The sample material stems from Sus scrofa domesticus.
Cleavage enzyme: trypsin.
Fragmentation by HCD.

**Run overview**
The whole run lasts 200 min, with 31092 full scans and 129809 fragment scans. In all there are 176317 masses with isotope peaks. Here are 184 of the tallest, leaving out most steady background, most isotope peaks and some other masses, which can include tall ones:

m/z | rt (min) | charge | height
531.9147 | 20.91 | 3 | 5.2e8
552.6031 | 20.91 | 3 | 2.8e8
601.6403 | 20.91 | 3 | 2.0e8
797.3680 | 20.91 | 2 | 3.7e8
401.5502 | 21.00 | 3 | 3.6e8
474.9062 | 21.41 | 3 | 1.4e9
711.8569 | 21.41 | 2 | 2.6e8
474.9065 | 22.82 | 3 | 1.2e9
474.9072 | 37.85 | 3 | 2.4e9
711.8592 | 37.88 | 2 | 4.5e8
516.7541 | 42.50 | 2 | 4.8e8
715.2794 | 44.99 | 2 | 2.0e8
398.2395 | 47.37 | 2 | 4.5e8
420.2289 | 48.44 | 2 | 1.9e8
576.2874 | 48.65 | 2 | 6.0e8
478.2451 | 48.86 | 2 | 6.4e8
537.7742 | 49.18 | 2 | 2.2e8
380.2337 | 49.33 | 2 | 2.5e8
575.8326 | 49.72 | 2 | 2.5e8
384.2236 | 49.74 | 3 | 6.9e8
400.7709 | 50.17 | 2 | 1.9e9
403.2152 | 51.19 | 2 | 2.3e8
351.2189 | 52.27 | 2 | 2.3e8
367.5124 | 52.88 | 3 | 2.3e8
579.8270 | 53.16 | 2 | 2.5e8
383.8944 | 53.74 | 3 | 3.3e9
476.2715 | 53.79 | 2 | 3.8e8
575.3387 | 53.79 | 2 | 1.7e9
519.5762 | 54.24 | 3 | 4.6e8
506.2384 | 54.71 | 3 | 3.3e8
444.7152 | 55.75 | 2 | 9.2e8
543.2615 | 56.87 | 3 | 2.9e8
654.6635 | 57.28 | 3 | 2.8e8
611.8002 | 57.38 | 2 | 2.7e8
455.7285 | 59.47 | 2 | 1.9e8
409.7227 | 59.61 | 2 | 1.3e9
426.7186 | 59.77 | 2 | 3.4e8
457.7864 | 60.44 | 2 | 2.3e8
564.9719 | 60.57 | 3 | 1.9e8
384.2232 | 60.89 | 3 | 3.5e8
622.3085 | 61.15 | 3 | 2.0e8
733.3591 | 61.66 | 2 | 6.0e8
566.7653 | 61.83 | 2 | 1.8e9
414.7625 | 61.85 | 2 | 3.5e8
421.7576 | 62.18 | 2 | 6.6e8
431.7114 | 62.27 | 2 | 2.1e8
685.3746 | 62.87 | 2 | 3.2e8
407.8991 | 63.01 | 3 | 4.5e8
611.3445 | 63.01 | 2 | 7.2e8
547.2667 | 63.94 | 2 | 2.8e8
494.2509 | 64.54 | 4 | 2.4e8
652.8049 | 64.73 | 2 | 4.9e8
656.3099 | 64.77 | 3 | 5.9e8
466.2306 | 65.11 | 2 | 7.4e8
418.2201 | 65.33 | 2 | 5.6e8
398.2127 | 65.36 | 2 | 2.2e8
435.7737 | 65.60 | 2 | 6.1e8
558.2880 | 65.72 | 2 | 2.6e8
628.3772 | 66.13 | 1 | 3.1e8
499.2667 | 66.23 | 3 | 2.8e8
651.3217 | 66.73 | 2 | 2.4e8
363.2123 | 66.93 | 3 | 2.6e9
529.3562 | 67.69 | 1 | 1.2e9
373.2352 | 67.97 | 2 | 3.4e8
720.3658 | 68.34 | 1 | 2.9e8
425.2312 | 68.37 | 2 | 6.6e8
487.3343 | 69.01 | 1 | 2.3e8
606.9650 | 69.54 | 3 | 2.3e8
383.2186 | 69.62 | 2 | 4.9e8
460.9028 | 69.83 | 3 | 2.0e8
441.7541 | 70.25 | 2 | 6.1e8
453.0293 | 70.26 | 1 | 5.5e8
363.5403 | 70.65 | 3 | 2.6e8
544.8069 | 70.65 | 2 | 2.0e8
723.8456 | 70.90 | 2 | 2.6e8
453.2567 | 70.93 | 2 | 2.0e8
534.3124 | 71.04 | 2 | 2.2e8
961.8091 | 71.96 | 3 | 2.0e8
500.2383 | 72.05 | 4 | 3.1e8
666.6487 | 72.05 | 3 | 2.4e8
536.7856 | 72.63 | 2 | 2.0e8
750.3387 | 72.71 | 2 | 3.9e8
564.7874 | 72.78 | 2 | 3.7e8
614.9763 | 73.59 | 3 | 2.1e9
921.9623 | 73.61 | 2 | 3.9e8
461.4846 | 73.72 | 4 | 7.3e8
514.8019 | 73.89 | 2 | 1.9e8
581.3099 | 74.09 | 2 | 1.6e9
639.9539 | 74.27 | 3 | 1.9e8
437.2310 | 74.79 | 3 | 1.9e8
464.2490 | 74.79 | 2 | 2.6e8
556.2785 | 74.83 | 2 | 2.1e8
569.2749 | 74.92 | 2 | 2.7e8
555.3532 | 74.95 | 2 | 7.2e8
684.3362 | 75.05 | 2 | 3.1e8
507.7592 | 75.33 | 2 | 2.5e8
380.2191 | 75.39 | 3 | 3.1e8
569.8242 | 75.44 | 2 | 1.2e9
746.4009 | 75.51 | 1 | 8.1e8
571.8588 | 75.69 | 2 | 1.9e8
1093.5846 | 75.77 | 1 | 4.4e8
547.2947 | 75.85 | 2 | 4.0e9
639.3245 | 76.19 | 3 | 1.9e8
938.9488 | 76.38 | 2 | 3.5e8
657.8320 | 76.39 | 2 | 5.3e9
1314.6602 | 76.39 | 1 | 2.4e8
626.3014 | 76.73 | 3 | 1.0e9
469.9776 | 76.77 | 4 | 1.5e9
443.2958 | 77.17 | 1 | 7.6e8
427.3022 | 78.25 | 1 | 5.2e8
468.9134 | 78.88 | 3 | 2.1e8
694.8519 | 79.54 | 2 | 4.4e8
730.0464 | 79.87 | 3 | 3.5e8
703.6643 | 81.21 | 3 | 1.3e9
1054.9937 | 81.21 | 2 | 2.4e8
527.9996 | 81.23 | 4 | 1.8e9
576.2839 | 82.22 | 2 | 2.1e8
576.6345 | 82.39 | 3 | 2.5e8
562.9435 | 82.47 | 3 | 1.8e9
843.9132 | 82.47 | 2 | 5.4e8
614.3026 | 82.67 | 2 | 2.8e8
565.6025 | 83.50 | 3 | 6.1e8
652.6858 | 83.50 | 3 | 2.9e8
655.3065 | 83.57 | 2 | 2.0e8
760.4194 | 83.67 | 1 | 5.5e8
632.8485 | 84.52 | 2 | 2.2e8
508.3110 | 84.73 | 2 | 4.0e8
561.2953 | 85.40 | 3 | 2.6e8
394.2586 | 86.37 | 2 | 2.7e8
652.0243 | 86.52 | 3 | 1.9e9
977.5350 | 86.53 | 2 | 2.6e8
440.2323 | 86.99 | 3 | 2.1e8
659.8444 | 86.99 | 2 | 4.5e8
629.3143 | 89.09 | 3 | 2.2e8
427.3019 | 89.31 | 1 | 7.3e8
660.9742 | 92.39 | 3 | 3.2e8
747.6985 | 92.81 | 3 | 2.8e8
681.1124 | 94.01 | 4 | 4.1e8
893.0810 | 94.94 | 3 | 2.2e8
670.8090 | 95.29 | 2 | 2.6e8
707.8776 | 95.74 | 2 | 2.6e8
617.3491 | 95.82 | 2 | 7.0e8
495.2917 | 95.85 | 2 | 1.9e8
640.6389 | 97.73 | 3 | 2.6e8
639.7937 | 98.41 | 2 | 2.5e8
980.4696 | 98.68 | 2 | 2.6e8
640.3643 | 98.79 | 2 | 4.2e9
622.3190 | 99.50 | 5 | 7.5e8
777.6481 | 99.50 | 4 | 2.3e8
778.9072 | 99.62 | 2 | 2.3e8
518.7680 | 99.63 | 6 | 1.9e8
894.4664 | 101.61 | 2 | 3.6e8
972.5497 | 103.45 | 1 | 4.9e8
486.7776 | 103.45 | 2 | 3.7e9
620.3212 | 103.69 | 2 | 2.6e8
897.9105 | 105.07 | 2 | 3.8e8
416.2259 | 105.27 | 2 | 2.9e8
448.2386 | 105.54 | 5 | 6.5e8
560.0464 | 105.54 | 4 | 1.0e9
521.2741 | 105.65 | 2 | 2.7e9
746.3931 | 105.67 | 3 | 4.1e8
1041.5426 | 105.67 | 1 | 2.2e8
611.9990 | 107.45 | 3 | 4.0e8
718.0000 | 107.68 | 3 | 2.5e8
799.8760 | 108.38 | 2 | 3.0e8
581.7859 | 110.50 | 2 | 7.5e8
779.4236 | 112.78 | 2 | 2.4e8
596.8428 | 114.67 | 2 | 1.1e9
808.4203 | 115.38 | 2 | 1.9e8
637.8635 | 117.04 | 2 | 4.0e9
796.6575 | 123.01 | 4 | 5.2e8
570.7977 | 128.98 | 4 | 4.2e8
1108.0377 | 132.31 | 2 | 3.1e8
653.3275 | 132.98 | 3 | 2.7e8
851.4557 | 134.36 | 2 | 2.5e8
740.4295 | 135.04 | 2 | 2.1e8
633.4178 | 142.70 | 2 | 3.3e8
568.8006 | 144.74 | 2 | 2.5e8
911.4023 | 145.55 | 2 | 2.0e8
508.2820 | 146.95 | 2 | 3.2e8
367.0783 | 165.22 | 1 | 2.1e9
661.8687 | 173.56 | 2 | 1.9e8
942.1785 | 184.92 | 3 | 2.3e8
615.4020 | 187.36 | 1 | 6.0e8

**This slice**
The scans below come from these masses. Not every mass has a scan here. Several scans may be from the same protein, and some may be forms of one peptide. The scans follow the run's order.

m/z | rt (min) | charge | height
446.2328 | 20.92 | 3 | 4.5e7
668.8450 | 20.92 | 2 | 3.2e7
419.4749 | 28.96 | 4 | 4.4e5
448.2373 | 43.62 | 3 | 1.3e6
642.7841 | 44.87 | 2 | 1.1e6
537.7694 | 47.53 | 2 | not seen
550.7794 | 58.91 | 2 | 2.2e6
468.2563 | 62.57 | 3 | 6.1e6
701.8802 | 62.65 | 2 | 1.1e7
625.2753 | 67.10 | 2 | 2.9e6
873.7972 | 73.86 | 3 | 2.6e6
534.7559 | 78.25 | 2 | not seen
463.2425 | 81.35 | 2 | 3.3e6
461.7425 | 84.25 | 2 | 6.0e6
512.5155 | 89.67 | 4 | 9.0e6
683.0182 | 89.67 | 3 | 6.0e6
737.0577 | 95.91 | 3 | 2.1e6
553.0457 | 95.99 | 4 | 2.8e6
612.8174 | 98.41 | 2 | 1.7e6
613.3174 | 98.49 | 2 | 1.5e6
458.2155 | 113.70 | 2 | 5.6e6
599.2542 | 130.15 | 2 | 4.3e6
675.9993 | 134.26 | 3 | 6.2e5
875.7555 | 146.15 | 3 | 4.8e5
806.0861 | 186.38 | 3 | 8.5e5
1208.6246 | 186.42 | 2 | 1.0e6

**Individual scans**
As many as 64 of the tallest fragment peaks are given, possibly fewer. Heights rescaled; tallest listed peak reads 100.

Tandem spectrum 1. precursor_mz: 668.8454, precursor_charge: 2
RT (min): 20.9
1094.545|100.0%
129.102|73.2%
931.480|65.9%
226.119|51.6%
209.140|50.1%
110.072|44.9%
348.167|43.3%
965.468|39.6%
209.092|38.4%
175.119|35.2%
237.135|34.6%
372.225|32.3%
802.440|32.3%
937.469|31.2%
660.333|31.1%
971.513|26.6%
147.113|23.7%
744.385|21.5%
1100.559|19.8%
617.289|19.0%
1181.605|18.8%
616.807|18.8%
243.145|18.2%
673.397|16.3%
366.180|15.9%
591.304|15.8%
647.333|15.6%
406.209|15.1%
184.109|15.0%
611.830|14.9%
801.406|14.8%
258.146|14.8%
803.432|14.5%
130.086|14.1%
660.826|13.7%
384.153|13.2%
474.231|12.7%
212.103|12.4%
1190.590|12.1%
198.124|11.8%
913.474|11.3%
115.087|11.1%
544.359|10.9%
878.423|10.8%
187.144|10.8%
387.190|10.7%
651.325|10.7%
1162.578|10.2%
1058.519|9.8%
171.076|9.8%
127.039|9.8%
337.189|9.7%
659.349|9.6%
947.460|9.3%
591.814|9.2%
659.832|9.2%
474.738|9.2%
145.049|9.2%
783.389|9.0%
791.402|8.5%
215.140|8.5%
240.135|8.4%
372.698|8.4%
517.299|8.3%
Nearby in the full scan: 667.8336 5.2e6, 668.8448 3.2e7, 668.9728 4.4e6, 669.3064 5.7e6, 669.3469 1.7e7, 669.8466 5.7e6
Call: NKYEEEIQKR
Reliability: probable
Close rivals: n/a
Source protein: Keratin, type II cytoskeletal 8 (A0A480KAI2) (or a close relative)
Marked peaks:
1094.55: y8+
931.48: y7+
226.12: b2-NH3+
175.12: y1+
802.44: y6+
660.33: precursor-NH3++
243.15: b2+
673.40: y5+
406.21: b3+
611.83: y9++
913.47: y7-H2O+
544.36: y4+
1162.58: b9+
659.83: precursor-H2O++

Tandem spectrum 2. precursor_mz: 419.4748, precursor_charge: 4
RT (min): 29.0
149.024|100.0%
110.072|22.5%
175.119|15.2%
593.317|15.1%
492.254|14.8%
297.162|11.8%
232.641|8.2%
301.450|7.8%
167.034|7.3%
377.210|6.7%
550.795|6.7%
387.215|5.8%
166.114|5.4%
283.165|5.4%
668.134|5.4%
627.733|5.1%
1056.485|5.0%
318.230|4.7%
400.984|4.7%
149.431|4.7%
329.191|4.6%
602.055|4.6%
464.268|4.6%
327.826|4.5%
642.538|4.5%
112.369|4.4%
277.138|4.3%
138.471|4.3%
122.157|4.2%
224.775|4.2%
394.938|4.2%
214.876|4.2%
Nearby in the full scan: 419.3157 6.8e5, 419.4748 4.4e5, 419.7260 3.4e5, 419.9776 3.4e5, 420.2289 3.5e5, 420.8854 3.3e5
Call: HRVAEVTEAHVDRR
Reliability: probable
Close rivals: n/a
Source protein: Glutamine amidotransferase class 1 domain containing 3 (GATD3, A0A8D1XEB2)
Marked peaks:
110.07: immonium H
175.12: y1+
593.32: b5+
492.25: y8++
297.16: b5++
232.64: b4++
377.21: y6++
166.11: y2++
277.14: b2-NH3+

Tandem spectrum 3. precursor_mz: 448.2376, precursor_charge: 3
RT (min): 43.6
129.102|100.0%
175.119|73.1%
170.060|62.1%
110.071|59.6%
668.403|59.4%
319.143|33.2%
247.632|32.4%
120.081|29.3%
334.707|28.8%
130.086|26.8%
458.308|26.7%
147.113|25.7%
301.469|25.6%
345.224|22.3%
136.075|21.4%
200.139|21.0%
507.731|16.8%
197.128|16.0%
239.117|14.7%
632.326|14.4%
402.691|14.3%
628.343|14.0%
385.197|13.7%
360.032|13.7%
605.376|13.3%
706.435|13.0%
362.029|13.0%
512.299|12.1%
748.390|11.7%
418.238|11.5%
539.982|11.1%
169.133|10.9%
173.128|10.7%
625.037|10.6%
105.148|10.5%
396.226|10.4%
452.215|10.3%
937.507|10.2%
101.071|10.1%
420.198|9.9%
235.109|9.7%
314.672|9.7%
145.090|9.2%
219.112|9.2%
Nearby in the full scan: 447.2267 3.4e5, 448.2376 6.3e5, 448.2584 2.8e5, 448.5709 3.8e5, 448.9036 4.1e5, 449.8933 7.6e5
Call: NRNHDTFLAVR
Reliability: probable
Close rivals: n/a
Source protein: Lectin, mannose binding 2 (A0A8D2BUM3)
Marked peaks:
175.12: y1+
110.07: immonium H
319.14: b5++
120.08: immonium F
458.31: y4+
345.22: y3+
385.20: b3+
605.38: y5+

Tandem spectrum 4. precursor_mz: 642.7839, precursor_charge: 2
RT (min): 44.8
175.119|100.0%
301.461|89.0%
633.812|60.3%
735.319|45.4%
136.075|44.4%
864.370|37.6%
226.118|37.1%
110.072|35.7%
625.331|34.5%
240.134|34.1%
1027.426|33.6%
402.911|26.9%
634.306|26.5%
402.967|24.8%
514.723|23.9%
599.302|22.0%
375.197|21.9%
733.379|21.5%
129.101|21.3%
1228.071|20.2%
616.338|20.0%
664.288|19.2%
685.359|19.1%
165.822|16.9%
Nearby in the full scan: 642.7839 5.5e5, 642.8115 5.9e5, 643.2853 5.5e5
Call: GSLYEANTC(cam)NR
Reliability: secure
Close rivals: n/a
Source protein: Integrin beta (ITGB3, A0A8D1X0A2)
Marked peaks:
175.12: y1+
735.32: b7+
136.08: immonium Y
864.37: y7+
240.13: b3-H2O+
1027.43: y8+
664.29: y5+

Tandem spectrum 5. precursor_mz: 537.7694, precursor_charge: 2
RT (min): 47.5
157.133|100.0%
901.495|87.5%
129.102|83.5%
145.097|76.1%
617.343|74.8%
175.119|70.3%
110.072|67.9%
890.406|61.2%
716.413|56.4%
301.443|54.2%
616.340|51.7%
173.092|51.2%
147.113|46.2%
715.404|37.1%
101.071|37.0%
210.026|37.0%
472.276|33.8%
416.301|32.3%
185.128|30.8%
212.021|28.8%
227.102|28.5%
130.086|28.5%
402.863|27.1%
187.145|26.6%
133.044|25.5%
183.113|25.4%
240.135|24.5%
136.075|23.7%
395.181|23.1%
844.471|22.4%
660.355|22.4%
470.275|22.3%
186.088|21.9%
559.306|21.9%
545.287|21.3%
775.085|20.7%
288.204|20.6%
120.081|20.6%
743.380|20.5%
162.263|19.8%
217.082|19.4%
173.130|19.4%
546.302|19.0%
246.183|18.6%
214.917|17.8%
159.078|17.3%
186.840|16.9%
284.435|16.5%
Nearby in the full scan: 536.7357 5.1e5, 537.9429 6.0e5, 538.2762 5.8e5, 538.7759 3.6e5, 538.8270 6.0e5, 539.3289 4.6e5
Call: ALDTDSPEVK
Reliability: secure
Close rivals: n/a
Source protein: Coiled-coil domain containing 97 (CCDC97, I3LTG1)
Marked peaks:
157.13: a2+
129.10: y1-H2O+
890.41: y8+
147.11: y1+
472.28: y4+
185.13: b2+
130.09: y1-NH3+
559.31: y5+
246.18: y2+

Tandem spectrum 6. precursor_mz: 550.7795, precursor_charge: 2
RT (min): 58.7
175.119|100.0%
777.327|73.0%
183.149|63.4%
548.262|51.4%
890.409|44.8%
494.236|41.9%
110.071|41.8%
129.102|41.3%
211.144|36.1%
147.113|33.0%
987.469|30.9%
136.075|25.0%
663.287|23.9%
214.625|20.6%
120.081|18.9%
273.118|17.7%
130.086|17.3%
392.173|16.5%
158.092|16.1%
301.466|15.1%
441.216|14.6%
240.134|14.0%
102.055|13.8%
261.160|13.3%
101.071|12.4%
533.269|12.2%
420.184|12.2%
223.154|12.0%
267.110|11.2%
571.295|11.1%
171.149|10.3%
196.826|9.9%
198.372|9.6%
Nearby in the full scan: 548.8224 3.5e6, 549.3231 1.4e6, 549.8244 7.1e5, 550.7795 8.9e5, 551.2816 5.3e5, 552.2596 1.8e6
Call: IPLNDGVGC(cam)R
Reliability: secure
Close rivals: n/a
Source protein: Endoplasmic reticulum-Golgi intermediate compartment protein (A0A8D0PUX6)
Marked peaks:
175.12: y1+
777.33: y7+
183.15: a2+
548.26: y5+
890.41: y8+
494.24: y9++
211.14: b2+
987.47: y9+
663.29: y6+
392.17: y3+
158.09: y1-NH3+

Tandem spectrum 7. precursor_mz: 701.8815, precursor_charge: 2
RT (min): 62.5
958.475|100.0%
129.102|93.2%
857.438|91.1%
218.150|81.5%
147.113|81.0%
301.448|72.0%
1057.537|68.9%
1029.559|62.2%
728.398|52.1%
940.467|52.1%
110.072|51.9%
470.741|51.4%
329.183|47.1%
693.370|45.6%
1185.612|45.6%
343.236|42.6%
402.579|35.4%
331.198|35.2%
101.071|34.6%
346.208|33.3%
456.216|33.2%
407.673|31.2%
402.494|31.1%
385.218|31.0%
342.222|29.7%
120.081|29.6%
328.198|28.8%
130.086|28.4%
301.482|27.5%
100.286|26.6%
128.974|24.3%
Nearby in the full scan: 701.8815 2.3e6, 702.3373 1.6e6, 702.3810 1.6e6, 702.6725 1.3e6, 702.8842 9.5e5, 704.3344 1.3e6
Call: RLDTLEETVQAK
Reliability: secure
Close rivals: n/a
Source protein: Coronin (A0A4X1U2N8)
Marked peaks:
958.48: b8+
129.10: y1-H2O+
857.44: b7+
218.15: y2+
147.11: y1+
728.40: b6+
940.47: b8-H2O+
470.74: b8-H2O++
329.18: y3-NH3+
693.37: precursor-NH3++
1185.61: b10+
101.07: immonium Q
346.21: y3+
385.22: b3+
328.20: y3-H2O+
130.09: y1-NH3+

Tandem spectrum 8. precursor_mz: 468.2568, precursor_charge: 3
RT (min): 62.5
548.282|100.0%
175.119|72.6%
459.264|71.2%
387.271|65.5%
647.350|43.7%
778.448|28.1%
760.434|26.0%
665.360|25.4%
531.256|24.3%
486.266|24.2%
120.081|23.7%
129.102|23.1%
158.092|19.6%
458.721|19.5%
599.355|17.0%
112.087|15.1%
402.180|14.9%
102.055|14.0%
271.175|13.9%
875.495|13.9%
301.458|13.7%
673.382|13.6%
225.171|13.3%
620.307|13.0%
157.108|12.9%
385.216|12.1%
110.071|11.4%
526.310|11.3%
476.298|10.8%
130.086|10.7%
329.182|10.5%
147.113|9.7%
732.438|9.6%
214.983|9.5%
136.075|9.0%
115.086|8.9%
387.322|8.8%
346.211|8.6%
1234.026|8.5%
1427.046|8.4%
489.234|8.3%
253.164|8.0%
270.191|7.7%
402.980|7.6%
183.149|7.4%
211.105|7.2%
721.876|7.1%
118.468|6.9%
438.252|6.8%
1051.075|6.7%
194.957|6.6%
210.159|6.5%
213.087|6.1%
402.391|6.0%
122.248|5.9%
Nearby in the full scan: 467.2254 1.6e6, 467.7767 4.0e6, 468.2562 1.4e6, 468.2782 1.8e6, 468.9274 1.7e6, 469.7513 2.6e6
Same neutral mass as scan 7, at another charge and at about the same time. Recurring here: that scan's b3+, y1+ and y3+.
Call: RLDTLEETVQAK
Reliability: probable
Close rivals: n/a
Source protein: Coronin (A0A4X1U2N8)
Marked peaks:
486.27: b4+
129.10: y1-H2O+
599.36: b5+
112.09: immonium R-NH3
102.06: immonium E
620.31: b11-NH3++
385.22: b3+
130.09: y1-NH3+
329.18: y3-NH3+
147.11: y1+
346.21: y3+
253.16: b2-NH3+
270.19: b2+

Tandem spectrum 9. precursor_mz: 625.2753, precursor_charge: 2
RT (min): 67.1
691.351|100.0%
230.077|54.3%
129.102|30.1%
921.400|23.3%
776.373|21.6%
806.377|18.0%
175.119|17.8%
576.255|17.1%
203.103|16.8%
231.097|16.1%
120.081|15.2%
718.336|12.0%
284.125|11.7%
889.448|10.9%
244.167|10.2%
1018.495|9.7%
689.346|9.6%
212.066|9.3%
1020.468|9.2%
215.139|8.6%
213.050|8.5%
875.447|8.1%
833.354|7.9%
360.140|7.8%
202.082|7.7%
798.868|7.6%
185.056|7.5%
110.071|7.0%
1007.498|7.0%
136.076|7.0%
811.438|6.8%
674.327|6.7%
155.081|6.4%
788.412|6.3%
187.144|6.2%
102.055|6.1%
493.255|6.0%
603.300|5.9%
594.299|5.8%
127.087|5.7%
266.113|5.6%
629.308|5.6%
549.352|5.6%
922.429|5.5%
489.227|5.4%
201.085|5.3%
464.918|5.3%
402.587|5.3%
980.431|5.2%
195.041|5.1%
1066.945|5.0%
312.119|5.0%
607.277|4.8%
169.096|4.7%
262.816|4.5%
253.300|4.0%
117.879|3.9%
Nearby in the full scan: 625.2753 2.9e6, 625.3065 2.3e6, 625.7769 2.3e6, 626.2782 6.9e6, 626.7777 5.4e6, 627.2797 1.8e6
Call: DNVDDPTGNFR
Reliability: secure
Close rivals: n/a
Source protein: Lectin, mannose binding 2 (A0A8D2BUM3)
Marked peaks:
691.35: y6+
230.08: b2+
921.40: y8+
806.38: y7+
175.12: y1+
120.08: immonium F
212.07: b2-H2O+
1020.47: y9+
213.05: b2-NH3+
202.08: a2+
674.33: y6-NH3+
493.26: y4+
594.30: y5+
312.12: b3-NH3+

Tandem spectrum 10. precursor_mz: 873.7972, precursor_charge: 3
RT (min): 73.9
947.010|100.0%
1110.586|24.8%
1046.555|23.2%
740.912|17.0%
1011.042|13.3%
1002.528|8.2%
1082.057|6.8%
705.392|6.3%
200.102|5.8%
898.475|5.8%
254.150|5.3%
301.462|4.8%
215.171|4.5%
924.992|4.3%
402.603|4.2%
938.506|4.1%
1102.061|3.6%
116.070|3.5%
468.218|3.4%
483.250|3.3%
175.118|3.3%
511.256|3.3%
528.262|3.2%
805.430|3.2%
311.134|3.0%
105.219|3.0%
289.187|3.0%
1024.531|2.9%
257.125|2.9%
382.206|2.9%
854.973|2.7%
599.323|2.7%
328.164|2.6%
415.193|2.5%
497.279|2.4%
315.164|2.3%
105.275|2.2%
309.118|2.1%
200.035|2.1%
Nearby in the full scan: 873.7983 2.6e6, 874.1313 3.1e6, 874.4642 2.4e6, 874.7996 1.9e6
Call: LSAQGAAQPSVEAPATPRPTATQLTR
Reliability: probable
Close rivals: n/a
Source protein: Mitochondrial glutamate carrier 1 (SLC25A22, A0A0B8RSA0)
Marked peaks:
947.01: y18++
1110.59: y22++
1046.56: y20++
740.91: y14++
1011.04: y19++
1002.53: y19-NH3++
705.39: y13++
200.10: internal AQ
898.48: y17++
254.15: b3-H2O+
938.51: y18-NH3++
1102.06: y22-NH3++
175.12: y1+
511.26: b6-NH3+
805.43: y15++
257.13: internal AQG
382.21: b4-H2O+
854.97: y16++
599.32: b7+

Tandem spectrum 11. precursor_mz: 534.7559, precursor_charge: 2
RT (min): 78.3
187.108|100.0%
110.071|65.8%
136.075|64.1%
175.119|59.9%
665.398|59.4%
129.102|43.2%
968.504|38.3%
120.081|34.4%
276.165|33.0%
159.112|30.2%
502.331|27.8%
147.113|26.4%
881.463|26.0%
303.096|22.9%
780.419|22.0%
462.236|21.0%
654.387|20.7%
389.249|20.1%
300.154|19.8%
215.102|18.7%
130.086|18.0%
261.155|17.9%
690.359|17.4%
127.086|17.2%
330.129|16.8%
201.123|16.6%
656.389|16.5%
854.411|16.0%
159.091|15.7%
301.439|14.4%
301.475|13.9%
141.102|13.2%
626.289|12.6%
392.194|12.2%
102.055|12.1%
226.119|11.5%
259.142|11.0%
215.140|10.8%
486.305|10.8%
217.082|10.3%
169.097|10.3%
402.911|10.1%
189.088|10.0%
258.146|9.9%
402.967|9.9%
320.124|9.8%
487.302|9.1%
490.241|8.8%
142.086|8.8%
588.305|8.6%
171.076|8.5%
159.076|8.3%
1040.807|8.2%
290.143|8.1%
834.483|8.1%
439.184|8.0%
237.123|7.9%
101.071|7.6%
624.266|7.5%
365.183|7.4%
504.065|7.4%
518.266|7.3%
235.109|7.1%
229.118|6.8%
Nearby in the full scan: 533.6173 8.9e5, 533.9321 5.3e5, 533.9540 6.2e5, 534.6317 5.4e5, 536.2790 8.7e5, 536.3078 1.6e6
Call: DVDIAYMNK
Reliability: secure
Close rivals: n/a
Source protein: Keratin, type II cytoskeletal 7 (A0A4X1WC36) (or a close relative)
Marked peaks:
187.11: a2+
136.08: immonium Y
129.10: y1-H2O+
147.11: y1+
300.15: internal DIA
215.10: b2+
130.09: y1-NH3+
261.16: y2+
330.13: b3+
854.41: y7+
626.29: y5+
392.19: y3+

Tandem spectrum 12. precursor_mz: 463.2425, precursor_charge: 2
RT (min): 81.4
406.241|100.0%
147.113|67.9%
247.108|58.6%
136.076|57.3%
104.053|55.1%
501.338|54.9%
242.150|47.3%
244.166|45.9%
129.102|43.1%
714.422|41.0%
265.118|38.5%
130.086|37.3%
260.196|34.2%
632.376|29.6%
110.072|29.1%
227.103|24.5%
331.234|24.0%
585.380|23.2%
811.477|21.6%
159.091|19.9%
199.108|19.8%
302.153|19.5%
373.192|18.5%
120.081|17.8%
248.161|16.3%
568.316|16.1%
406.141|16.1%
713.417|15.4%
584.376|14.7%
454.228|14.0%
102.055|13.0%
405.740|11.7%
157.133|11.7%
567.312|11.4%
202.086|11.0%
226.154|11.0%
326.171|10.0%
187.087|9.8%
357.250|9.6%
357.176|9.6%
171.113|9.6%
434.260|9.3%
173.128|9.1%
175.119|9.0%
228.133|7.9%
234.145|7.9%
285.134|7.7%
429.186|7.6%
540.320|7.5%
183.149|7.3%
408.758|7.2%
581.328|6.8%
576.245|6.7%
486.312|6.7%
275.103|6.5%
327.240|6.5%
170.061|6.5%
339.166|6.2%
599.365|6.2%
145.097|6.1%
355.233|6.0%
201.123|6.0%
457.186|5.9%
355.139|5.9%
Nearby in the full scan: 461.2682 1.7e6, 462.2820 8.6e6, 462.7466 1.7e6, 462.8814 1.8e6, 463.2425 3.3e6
Call: unidentified

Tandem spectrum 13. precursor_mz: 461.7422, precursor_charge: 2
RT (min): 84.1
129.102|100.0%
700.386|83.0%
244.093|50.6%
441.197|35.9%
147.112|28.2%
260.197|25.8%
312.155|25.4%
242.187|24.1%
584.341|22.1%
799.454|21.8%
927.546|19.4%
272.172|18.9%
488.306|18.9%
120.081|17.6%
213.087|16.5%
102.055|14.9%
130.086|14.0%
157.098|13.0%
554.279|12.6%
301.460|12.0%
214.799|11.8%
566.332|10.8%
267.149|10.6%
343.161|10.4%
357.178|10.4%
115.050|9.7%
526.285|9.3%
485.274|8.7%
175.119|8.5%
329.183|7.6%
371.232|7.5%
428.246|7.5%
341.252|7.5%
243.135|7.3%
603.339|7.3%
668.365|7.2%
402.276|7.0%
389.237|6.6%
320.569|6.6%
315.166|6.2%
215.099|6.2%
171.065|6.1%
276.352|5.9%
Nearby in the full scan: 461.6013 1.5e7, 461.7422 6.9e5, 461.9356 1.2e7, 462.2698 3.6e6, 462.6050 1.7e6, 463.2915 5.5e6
Call: no confident match

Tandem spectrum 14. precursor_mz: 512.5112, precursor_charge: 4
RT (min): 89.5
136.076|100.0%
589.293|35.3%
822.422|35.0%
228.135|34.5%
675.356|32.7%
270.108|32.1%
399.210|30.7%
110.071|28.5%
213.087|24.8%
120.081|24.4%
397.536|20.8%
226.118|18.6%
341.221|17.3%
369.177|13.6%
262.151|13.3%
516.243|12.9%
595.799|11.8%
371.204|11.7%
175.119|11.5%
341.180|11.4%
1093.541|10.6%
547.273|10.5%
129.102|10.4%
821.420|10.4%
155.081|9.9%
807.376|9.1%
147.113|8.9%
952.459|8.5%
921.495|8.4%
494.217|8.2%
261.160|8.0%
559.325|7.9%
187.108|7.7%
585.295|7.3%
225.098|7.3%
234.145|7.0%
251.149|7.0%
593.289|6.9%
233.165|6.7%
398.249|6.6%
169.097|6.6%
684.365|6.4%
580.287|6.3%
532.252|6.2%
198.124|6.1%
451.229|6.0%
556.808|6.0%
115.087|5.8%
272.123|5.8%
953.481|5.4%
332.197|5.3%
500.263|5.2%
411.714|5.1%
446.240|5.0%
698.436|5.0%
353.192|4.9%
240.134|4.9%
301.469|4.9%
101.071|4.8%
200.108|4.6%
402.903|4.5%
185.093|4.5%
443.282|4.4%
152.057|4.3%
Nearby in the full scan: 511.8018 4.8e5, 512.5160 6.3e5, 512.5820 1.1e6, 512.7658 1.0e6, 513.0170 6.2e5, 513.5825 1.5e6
Call: VQIFAPDVPQMHVVDHSK
Reliability: probable
Close rivals: n/a
Source protein: Glutamine amidotransferase class 1 domain containing 3 (GATD3, A0A8D1XEB2)
Marked peaks:
589.29: y10++
228.14: b2+
110.07: immonium H
120.08: immonium F
341.22: b3+
371.20: y3+
129.10: y1-H2O+
821.42: y7+
147.11: y1+
952.46: y8+
494.22: internal PQMH
559.33: b5+
585.30: y5+
234.15: y2+
593.29: internal PQMHV
684.37: y6+
580.29: y10-H2O++
532.25: y9-NH3++
451.23: internal HVVD
332.20: internal IFA
353.19: y3-H2O+
101.07: immonium Q

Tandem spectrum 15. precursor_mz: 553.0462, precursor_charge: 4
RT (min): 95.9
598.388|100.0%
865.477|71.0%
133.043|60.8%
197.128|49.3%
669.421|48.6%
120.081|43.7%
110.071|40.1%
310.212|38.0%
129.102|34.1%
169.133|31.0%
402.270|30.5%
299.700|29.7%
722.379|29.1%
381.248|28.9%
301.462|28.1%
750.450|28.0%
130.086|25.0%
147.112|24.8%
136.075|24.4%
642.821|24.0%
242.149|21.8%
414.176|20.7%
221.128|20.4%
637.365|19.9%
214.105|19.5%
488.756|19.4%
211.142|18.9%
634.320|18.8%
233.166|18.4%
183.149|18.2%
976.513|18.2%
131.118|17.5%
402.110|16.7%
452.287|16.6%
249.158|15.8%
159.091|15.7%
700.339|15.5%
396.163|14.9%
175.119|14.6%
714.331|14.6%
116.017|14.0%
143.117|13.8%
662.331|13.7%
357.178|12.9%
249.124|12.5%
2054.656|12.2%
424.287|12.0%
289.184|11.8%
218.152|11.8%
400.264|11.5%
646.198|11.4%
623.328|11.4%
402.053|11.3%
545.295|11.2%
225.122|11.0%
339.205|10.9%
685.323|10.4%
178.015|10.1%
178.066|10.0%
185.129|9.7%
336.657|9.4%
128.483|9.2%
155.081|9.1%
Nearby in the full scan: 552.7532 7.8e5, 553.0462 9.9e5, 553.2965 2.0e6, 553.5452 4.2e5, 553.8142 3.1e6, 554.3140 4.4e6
Call: EFHGAGKPIGLC(cam)C(cam)IAPVLAAK
Reliability: probable
Close rivals: n/a
Source protein: Glutamine amidotransferase class 1 domain containing 3 (GATD3, A0A8D1XEB2)
Marked peaks:
598.39: y6+
133.04: immonium C(cam)
669.42: y7+
120.08: immonium F
110.07: immonium H
310.21: internal PVL
129.10: y1-H2O+
402.27: y4+
299.70: y6++
381.25: internal PIGL
130.09: y1-NH3+
147.11: y1+
414.18: b3+
488.76: b10-H2O++
634.32: b12++
976.51: b10-H2O+
452.29: internal PVLAA
396.16: b3-H2O+
714.33: b13++
249.12: a2+
289.18: y3+
218.15: y2+
545.30: b11-H2O++
Likely also present: LQDLYSIVR, 2+, precursor 553.81. Ions: y1+ 175.12, b2+ 242.15, b3+ 357.18, y5+ 637.37, y6+ 750.45, y7+ 865.48

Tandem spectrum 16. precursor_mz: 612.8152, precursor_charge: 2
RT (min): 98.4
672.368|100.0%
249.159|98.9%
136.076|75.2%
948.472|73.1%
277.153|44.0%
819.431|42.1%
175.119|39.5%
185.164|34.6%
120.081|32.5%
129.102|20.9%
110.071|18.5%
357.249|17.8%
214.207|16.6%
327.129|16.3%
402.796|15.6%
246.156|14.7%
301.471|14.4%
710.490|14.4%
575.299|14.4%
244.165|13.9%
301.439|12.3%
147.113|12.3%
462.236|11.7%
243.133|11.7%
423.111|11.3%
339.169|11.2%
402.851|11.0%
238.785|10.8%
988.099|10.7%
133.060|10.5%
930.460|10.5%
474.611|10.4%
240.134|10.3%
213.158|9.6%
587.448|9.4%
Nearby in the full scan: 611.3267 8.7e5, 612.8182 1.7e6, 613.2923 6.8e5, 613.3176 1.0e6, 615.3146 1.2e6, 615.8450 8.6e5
Call: YIEFPISEAR
Reliability: secure
Close rivals: n/a
Source protein: Integrin beta (ITGB3, A0A8D1X0A2)
Marked peaks:
672.37: y6+
249.16: a2+
136.08: immonium Y
948.47: y8+
277.15: b2+
819.43: y7+
175.12: y1+
120.08: immonium F
246.16: y2+
462.24: y4+
243.13: internal IE
930.46: y8-H2O+

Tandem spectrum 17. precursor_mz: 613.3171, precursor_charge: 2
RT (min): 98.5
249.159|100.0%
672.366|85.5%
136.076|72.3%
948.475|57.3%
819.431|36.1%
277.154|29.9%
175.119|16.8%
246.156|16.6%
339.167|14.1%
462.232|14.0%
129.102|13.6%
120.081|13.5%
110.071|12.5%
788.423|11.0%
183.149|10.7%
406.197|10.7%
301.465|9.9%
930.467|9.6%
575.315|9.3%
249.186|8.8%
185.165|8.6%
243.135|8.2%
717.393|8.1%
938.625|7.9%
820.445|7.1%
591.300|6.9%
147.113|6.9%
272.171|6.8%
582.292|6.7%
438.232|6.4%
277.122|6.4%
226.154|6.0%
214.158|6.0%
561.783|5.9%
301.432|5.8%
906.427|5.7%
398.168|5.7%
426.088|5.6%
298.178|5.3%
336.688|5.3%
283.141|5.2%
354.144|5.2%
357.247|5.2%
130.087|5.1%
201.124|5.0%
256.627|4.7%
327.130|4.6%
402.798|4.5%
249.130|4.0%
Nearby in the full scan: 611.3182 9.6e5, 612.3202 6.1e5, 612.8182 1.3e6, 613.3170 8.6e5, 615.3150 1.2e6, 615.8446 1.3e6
Call: YIEFPISEAR via the M+1 peak
Reliability: secure
Close rivals: n/a
Source protein: Integrin beta (ITGB3, A0A8D1X0A2)
Marked peaks:
249.16: a2+
672.37: y6+
136.08: immonium Y
948.48: y8+
819.43: y7+
277.15: b2+
175.12: y1+
246.16: y2+
462.23: y4+
120.08: immonium F
406.20: b3+
930.47: y8-H2O+
575.32: y5+
243.14: internal IE
298.18: internal PIS
336.69: y6++
201.12: internal IS

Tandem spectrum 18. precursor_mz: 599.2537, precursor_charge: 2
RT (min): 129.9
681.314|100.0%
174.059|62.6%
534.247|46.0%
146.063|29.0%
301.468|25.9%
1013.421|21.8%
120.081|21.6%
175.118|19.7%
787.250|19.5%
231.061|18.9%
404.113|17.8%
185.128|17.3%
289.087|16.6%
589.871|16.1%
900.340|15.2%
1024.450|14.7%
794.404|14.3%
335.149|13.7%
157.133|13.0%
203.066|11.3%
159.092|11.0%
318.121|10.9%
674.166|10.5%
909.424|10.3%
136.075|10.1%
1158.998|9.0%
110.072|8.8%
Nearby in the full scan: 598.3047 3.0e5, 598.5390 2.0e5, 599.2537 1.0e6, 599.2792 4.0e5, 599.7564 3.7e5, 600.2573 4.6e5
Call: (ac)-MDDIFAQC(cam)R
Reliability: secure
Close rivals: n/a
Source protein: Scaffold protein ILK (ILK, A0A8D1V7T6)
Marked peaks:
681.31: y5+
174.06: b1+
534.25: y4+
146.06: a1+
120.08: immonium F
175.12: y1+
231.06: internal DD
404.11: b3+
289.09: b2+
1024.45: y8+
794.40: y6+
335.15: y2+
203.07: internal DD-CO
318.12: y2-NH3+
909.42: y7+

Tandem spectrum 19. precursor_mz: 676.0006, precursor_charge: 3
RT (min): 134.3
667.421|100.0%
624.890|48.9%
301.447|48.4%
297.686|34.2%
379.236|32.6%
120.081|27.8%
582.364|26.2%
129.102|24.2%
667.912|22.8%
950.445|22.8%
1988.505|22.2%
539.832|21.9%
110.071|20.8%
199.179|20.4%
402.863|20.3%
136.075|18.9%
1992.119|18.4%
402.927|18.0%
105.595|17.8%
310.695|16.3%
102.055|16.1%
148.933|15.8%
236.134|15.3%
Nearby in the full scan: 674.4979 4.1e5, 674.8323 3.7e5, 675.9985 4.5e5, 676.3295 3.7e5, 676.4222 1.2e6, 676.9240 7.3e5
Call: not identified

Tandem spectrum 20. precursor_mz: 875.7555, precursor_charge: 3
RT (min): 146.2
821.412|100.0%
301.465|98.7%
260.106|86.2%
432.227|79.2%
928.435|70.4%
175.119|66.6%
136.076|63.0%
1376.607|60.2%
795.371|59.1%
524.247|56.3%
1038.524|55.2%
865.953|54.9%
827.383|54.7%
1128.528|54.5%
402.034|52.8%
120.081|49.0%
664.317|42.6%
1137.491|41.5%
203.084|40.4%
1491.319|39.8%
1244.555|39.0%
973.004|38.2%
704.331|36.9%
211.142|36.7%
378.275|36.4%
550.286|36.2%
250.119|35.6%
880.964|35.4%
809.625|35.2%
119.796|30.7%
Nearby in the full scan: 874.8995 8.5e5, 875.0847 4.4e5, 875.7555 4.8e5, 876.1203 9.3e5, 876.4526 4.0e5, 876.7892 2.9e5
Call: HSLGEPTVPSTIAEEFTYNPFMR via the M+2 peak
Reliability: probable
Close rivals: n/a
Source protein: Hydroxyacylglutathione hydrolase, mitochondrial (A0A8D1FQN9)
Marked peaks:
821.41: b8+
928.44: y7+
175.12: y1+
136.08: immonium Y
524.25: b5+
827.38: y6+
120.08: immonium F
664.32: y5+
704.33: b7-H2O+
550.29: y4+

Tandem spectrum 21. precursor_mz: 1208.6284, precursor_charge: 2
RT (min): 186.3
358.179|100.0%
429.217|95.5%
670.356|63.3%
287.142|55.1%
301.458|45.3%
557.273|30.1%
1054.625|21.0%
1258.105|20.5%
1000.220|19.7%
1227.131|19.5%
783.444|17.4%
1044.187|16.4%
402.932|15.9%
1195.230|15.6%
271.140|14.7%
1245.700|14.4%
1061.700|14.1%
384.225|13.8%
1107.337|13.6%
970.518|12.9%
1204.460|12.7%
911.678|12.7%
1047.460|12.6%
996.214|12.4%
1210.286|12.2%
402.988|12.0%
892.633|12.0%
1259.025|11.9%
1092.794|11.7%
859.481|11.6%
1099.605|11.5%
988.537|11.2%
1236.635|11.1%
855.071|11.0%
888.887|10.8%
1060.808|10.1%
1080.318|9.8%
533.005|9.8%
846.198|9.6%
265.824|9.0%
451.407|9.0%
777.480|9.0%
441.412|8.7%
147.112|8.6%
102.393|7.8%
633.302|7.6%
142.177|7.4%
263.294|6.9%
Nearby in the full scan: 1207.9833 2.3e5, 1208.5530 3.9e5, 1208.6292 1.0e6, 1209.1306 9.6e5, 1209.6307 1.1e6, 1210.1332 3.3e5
Call: (ac)-MIAAQLLAYYFTELKDDQIK
Reliability: secure
Close rivals: n/a
Source protein: Hexokinase-2 (HKDC1, A0A8D0YV73)
Marked peaks:
358.18: b3+
429.22: b4+
670.36: b6+
287.14: b2+
557.27: b5+
783.44: b7+
271.14: internal AAQ
384.23: internal IAAQ
970.52: y8-H2O+
859.48: y7+
988.54: y8+
1236.64: y10+
147.11: y1+

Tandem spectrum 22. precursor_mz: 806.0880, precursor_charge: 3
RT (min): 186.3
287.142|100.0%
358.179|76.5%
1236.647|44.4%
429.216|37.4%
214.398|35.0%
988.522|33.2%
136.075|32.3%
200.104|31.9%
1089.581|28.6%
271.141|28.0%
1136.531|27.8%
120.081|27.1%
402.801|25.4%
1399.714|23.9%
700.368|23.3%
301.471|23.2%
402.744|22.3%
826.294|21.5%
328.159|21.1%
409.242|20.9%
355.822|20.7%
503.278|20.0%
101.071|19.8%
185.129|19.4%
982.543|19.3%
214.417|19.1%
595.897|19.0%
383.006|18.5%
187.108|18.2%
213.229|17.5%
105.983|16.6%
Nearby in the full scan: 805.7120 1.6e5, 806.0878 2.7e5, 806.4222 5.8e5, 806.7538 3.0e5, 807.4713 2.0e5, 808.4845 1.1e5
Same neutral mass as scan 21, at another charge and at about the same time. Shared peaks include that scan's b2+, b3+, b4+, y8+ and y10+.
Call: (ac)-MIAAQLLAYYFTELKDDQIK
Reliability: probable
Close rivals: n/a
Source protein: Hexokinase-2 (HKDC1, A0A8D0YV73)
Marked peaks:
287.14: b2+
358.18: b3+
1236.65: y10+
429.22: b4+
988.52: y8+
136.08: immonium Y
200.10: internal AQ
1089.58: y9+
271.14: internal AAQ
120.08: immonium F
1399.71: y11+
700.37: y11++
503.28: y4+
101.07: immonium Q
185.13: internal IA

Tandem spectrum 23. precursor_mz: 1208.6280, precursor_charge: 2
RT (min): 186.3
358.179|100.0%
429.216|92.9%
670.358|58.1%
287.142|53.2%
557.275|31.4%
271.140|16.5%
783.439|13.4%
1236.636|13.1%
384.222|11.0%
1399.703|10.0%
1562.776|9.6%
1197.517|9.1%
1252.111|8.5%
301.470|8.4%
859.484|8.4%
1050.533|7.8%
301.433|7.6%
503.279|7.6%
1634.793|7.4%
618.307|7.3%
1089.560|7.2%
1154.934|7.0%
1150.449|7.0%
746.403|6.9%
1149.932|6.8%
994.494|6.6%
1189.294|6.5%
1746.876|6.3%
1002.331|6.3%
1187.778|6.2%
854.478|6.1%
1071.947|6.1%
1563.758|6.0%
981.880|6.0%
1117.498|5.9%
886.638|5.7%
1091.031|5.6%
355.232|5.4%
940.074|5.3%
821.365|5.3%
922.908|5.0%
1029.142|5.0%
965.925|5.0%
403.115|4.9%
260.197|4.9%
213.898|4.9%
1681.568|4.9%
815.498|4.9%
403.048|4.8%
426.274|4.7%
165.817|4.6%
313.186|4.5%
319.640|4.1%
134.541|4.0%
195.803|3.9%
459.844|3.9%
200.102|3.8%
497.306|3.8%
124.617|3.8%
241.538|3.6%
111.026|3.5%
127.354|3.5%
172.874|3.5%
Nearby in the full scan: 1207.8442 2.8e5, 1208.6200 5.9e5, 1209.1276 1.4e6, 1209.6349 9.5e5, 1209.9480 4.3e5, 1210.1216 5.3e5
The same neutral mass as scan 22, at another charge and at about the same time. The peaks in common include that scan's b2+, b3+, b4+, y4+, y10+ and y11+.
Call: (ac)-MIAAQLLAYYFTELKDDQIK
Reliability: secure
Close rivals: n/a
Source protein: Hexokinase-2 (HKDC1, A0A8D0YV73)
Marked peaks:
358.18: b3+
429.22: b4+
670.36: b6+
287.14: b2+
557.28: b5+
271.14: internal AAQ
783.44: b7+
1236.64: y10+
384.22: internal IAAQ
1399.70: y11+
1562.78: y12+
859.48: y7+
503.28: y4+
618.31: y5+
746.40: y6+
1746.88: y14+
854.48: b8+
355.23: internal QLL
260.20: y2+
313.19: internal AQL
200.10: internal AQ

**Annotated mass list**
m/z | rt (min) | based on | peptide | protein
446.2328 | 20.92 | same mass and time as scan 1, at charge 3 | NKYEEEIQKR | Keratin, type II cytoskeletal 8 (A0A480KAI2) (or a close relative)
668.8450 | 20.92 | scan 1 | NKYEEEIQKR | Keratin, type II cytoskeletal 8 (A0A480KAI2) (or a close relative)
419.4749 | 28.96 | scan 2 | HRVAEVTEAHVDRR | GATD3
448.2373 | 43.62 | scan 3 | NRNHDTFLAVR | Lectin, mannose binding 2 (A0A8D2BUM3)
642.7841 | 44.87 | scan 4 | GSLYEANTC(cam)NR | ITGB3
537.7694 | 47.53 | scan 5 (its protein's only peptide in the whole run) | ALDTDSPEVK | CCDC97 (rests on one peptide)
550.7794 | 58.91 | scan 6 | IPLNDGVGC(cam)R | Endoplasmic reticulum-Golgi intermediate compartment protein (A0A8D0PUX6)
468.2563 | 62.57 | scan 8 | RLDTLEETVQAK | Coronin (A0A4X1U2N8)
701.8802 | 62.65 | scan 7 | RLDTLEETVQAK | Coronin (A0A4X1U2N8)
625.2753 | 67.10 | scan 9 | DNVDDPTGNFR | Lectin, mannose binding 2 (A0A8D2BUM3)
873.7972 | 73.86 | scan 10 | LSAQGAAQPSVEAPATPRPTATQLTR | SLC25A22
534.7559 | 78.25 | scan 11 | DVDIAYMNK | Keratin, type II cytoskeletal 7 (A0A4X1WC36) (or a close relative)
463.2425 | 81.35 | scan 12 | unlabelled | -
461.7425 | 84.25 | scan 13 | unlabelled | -
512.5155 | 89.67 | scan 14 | VQIFAPDVPQMHVVDHSK | GATD3
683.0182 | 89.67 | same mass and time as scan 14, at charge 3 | VQIFAPDVPQMHVVDHSK | GATD3
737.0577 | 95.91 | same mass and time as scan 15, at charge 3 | EFHGAGKPIGLC(cam)C(cam)IAPVLAAK | GATD3
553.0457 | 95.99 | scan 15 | EFHGAGKPIGLC(cam)C(cam)IAPVLAAK | GATD3
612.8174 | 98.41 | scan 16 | YIEFPISEAR | ITGB3
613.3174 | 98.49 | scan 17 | YIEFPISEAR via the M+1 peak | ITGB3
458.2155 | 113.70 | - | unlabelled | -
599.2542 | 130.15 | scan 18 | (ac)-MDDIFAQC(cam)R | ILK
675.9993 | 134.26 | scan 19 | unlabelled | -
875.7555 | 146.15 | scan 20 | HSLGEPTVPSTIAEEFTYNPFMR via the M+2 peak | Hydroxyacylglutathione hydrolase, mitochondrial (A0A8D1FQN9)
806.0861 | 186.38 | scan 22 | (ac)-MIAAQLLAYYFTELKDDQIK | HKDC1
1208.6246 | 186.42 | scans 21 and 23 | (ac)-MIAAQLLAYYFTELKDDQIK | HKDC1

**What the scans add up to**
- Scans 2, 14 and 15: 3 peptides of Glutamine amidotransferase class 1 domain containing 3 (GATD3, A0A8D1XEB2). These scans cover residues 179-196, 267-287 and 322-335 of its 370 residues.
- Scans 3 and 9: 2 peptides of Lectin, mannose binding 2 (A0A8D2BUM3). These scans cover residues 224-234 and 320-330 of its 372 residues.
- Scans 4, 16 and 17: 2 peptides of Integrin beta (ITGB3, A0A8D1X0A2). These scans cover residues 126-135 and 696-706 of its 835 residues.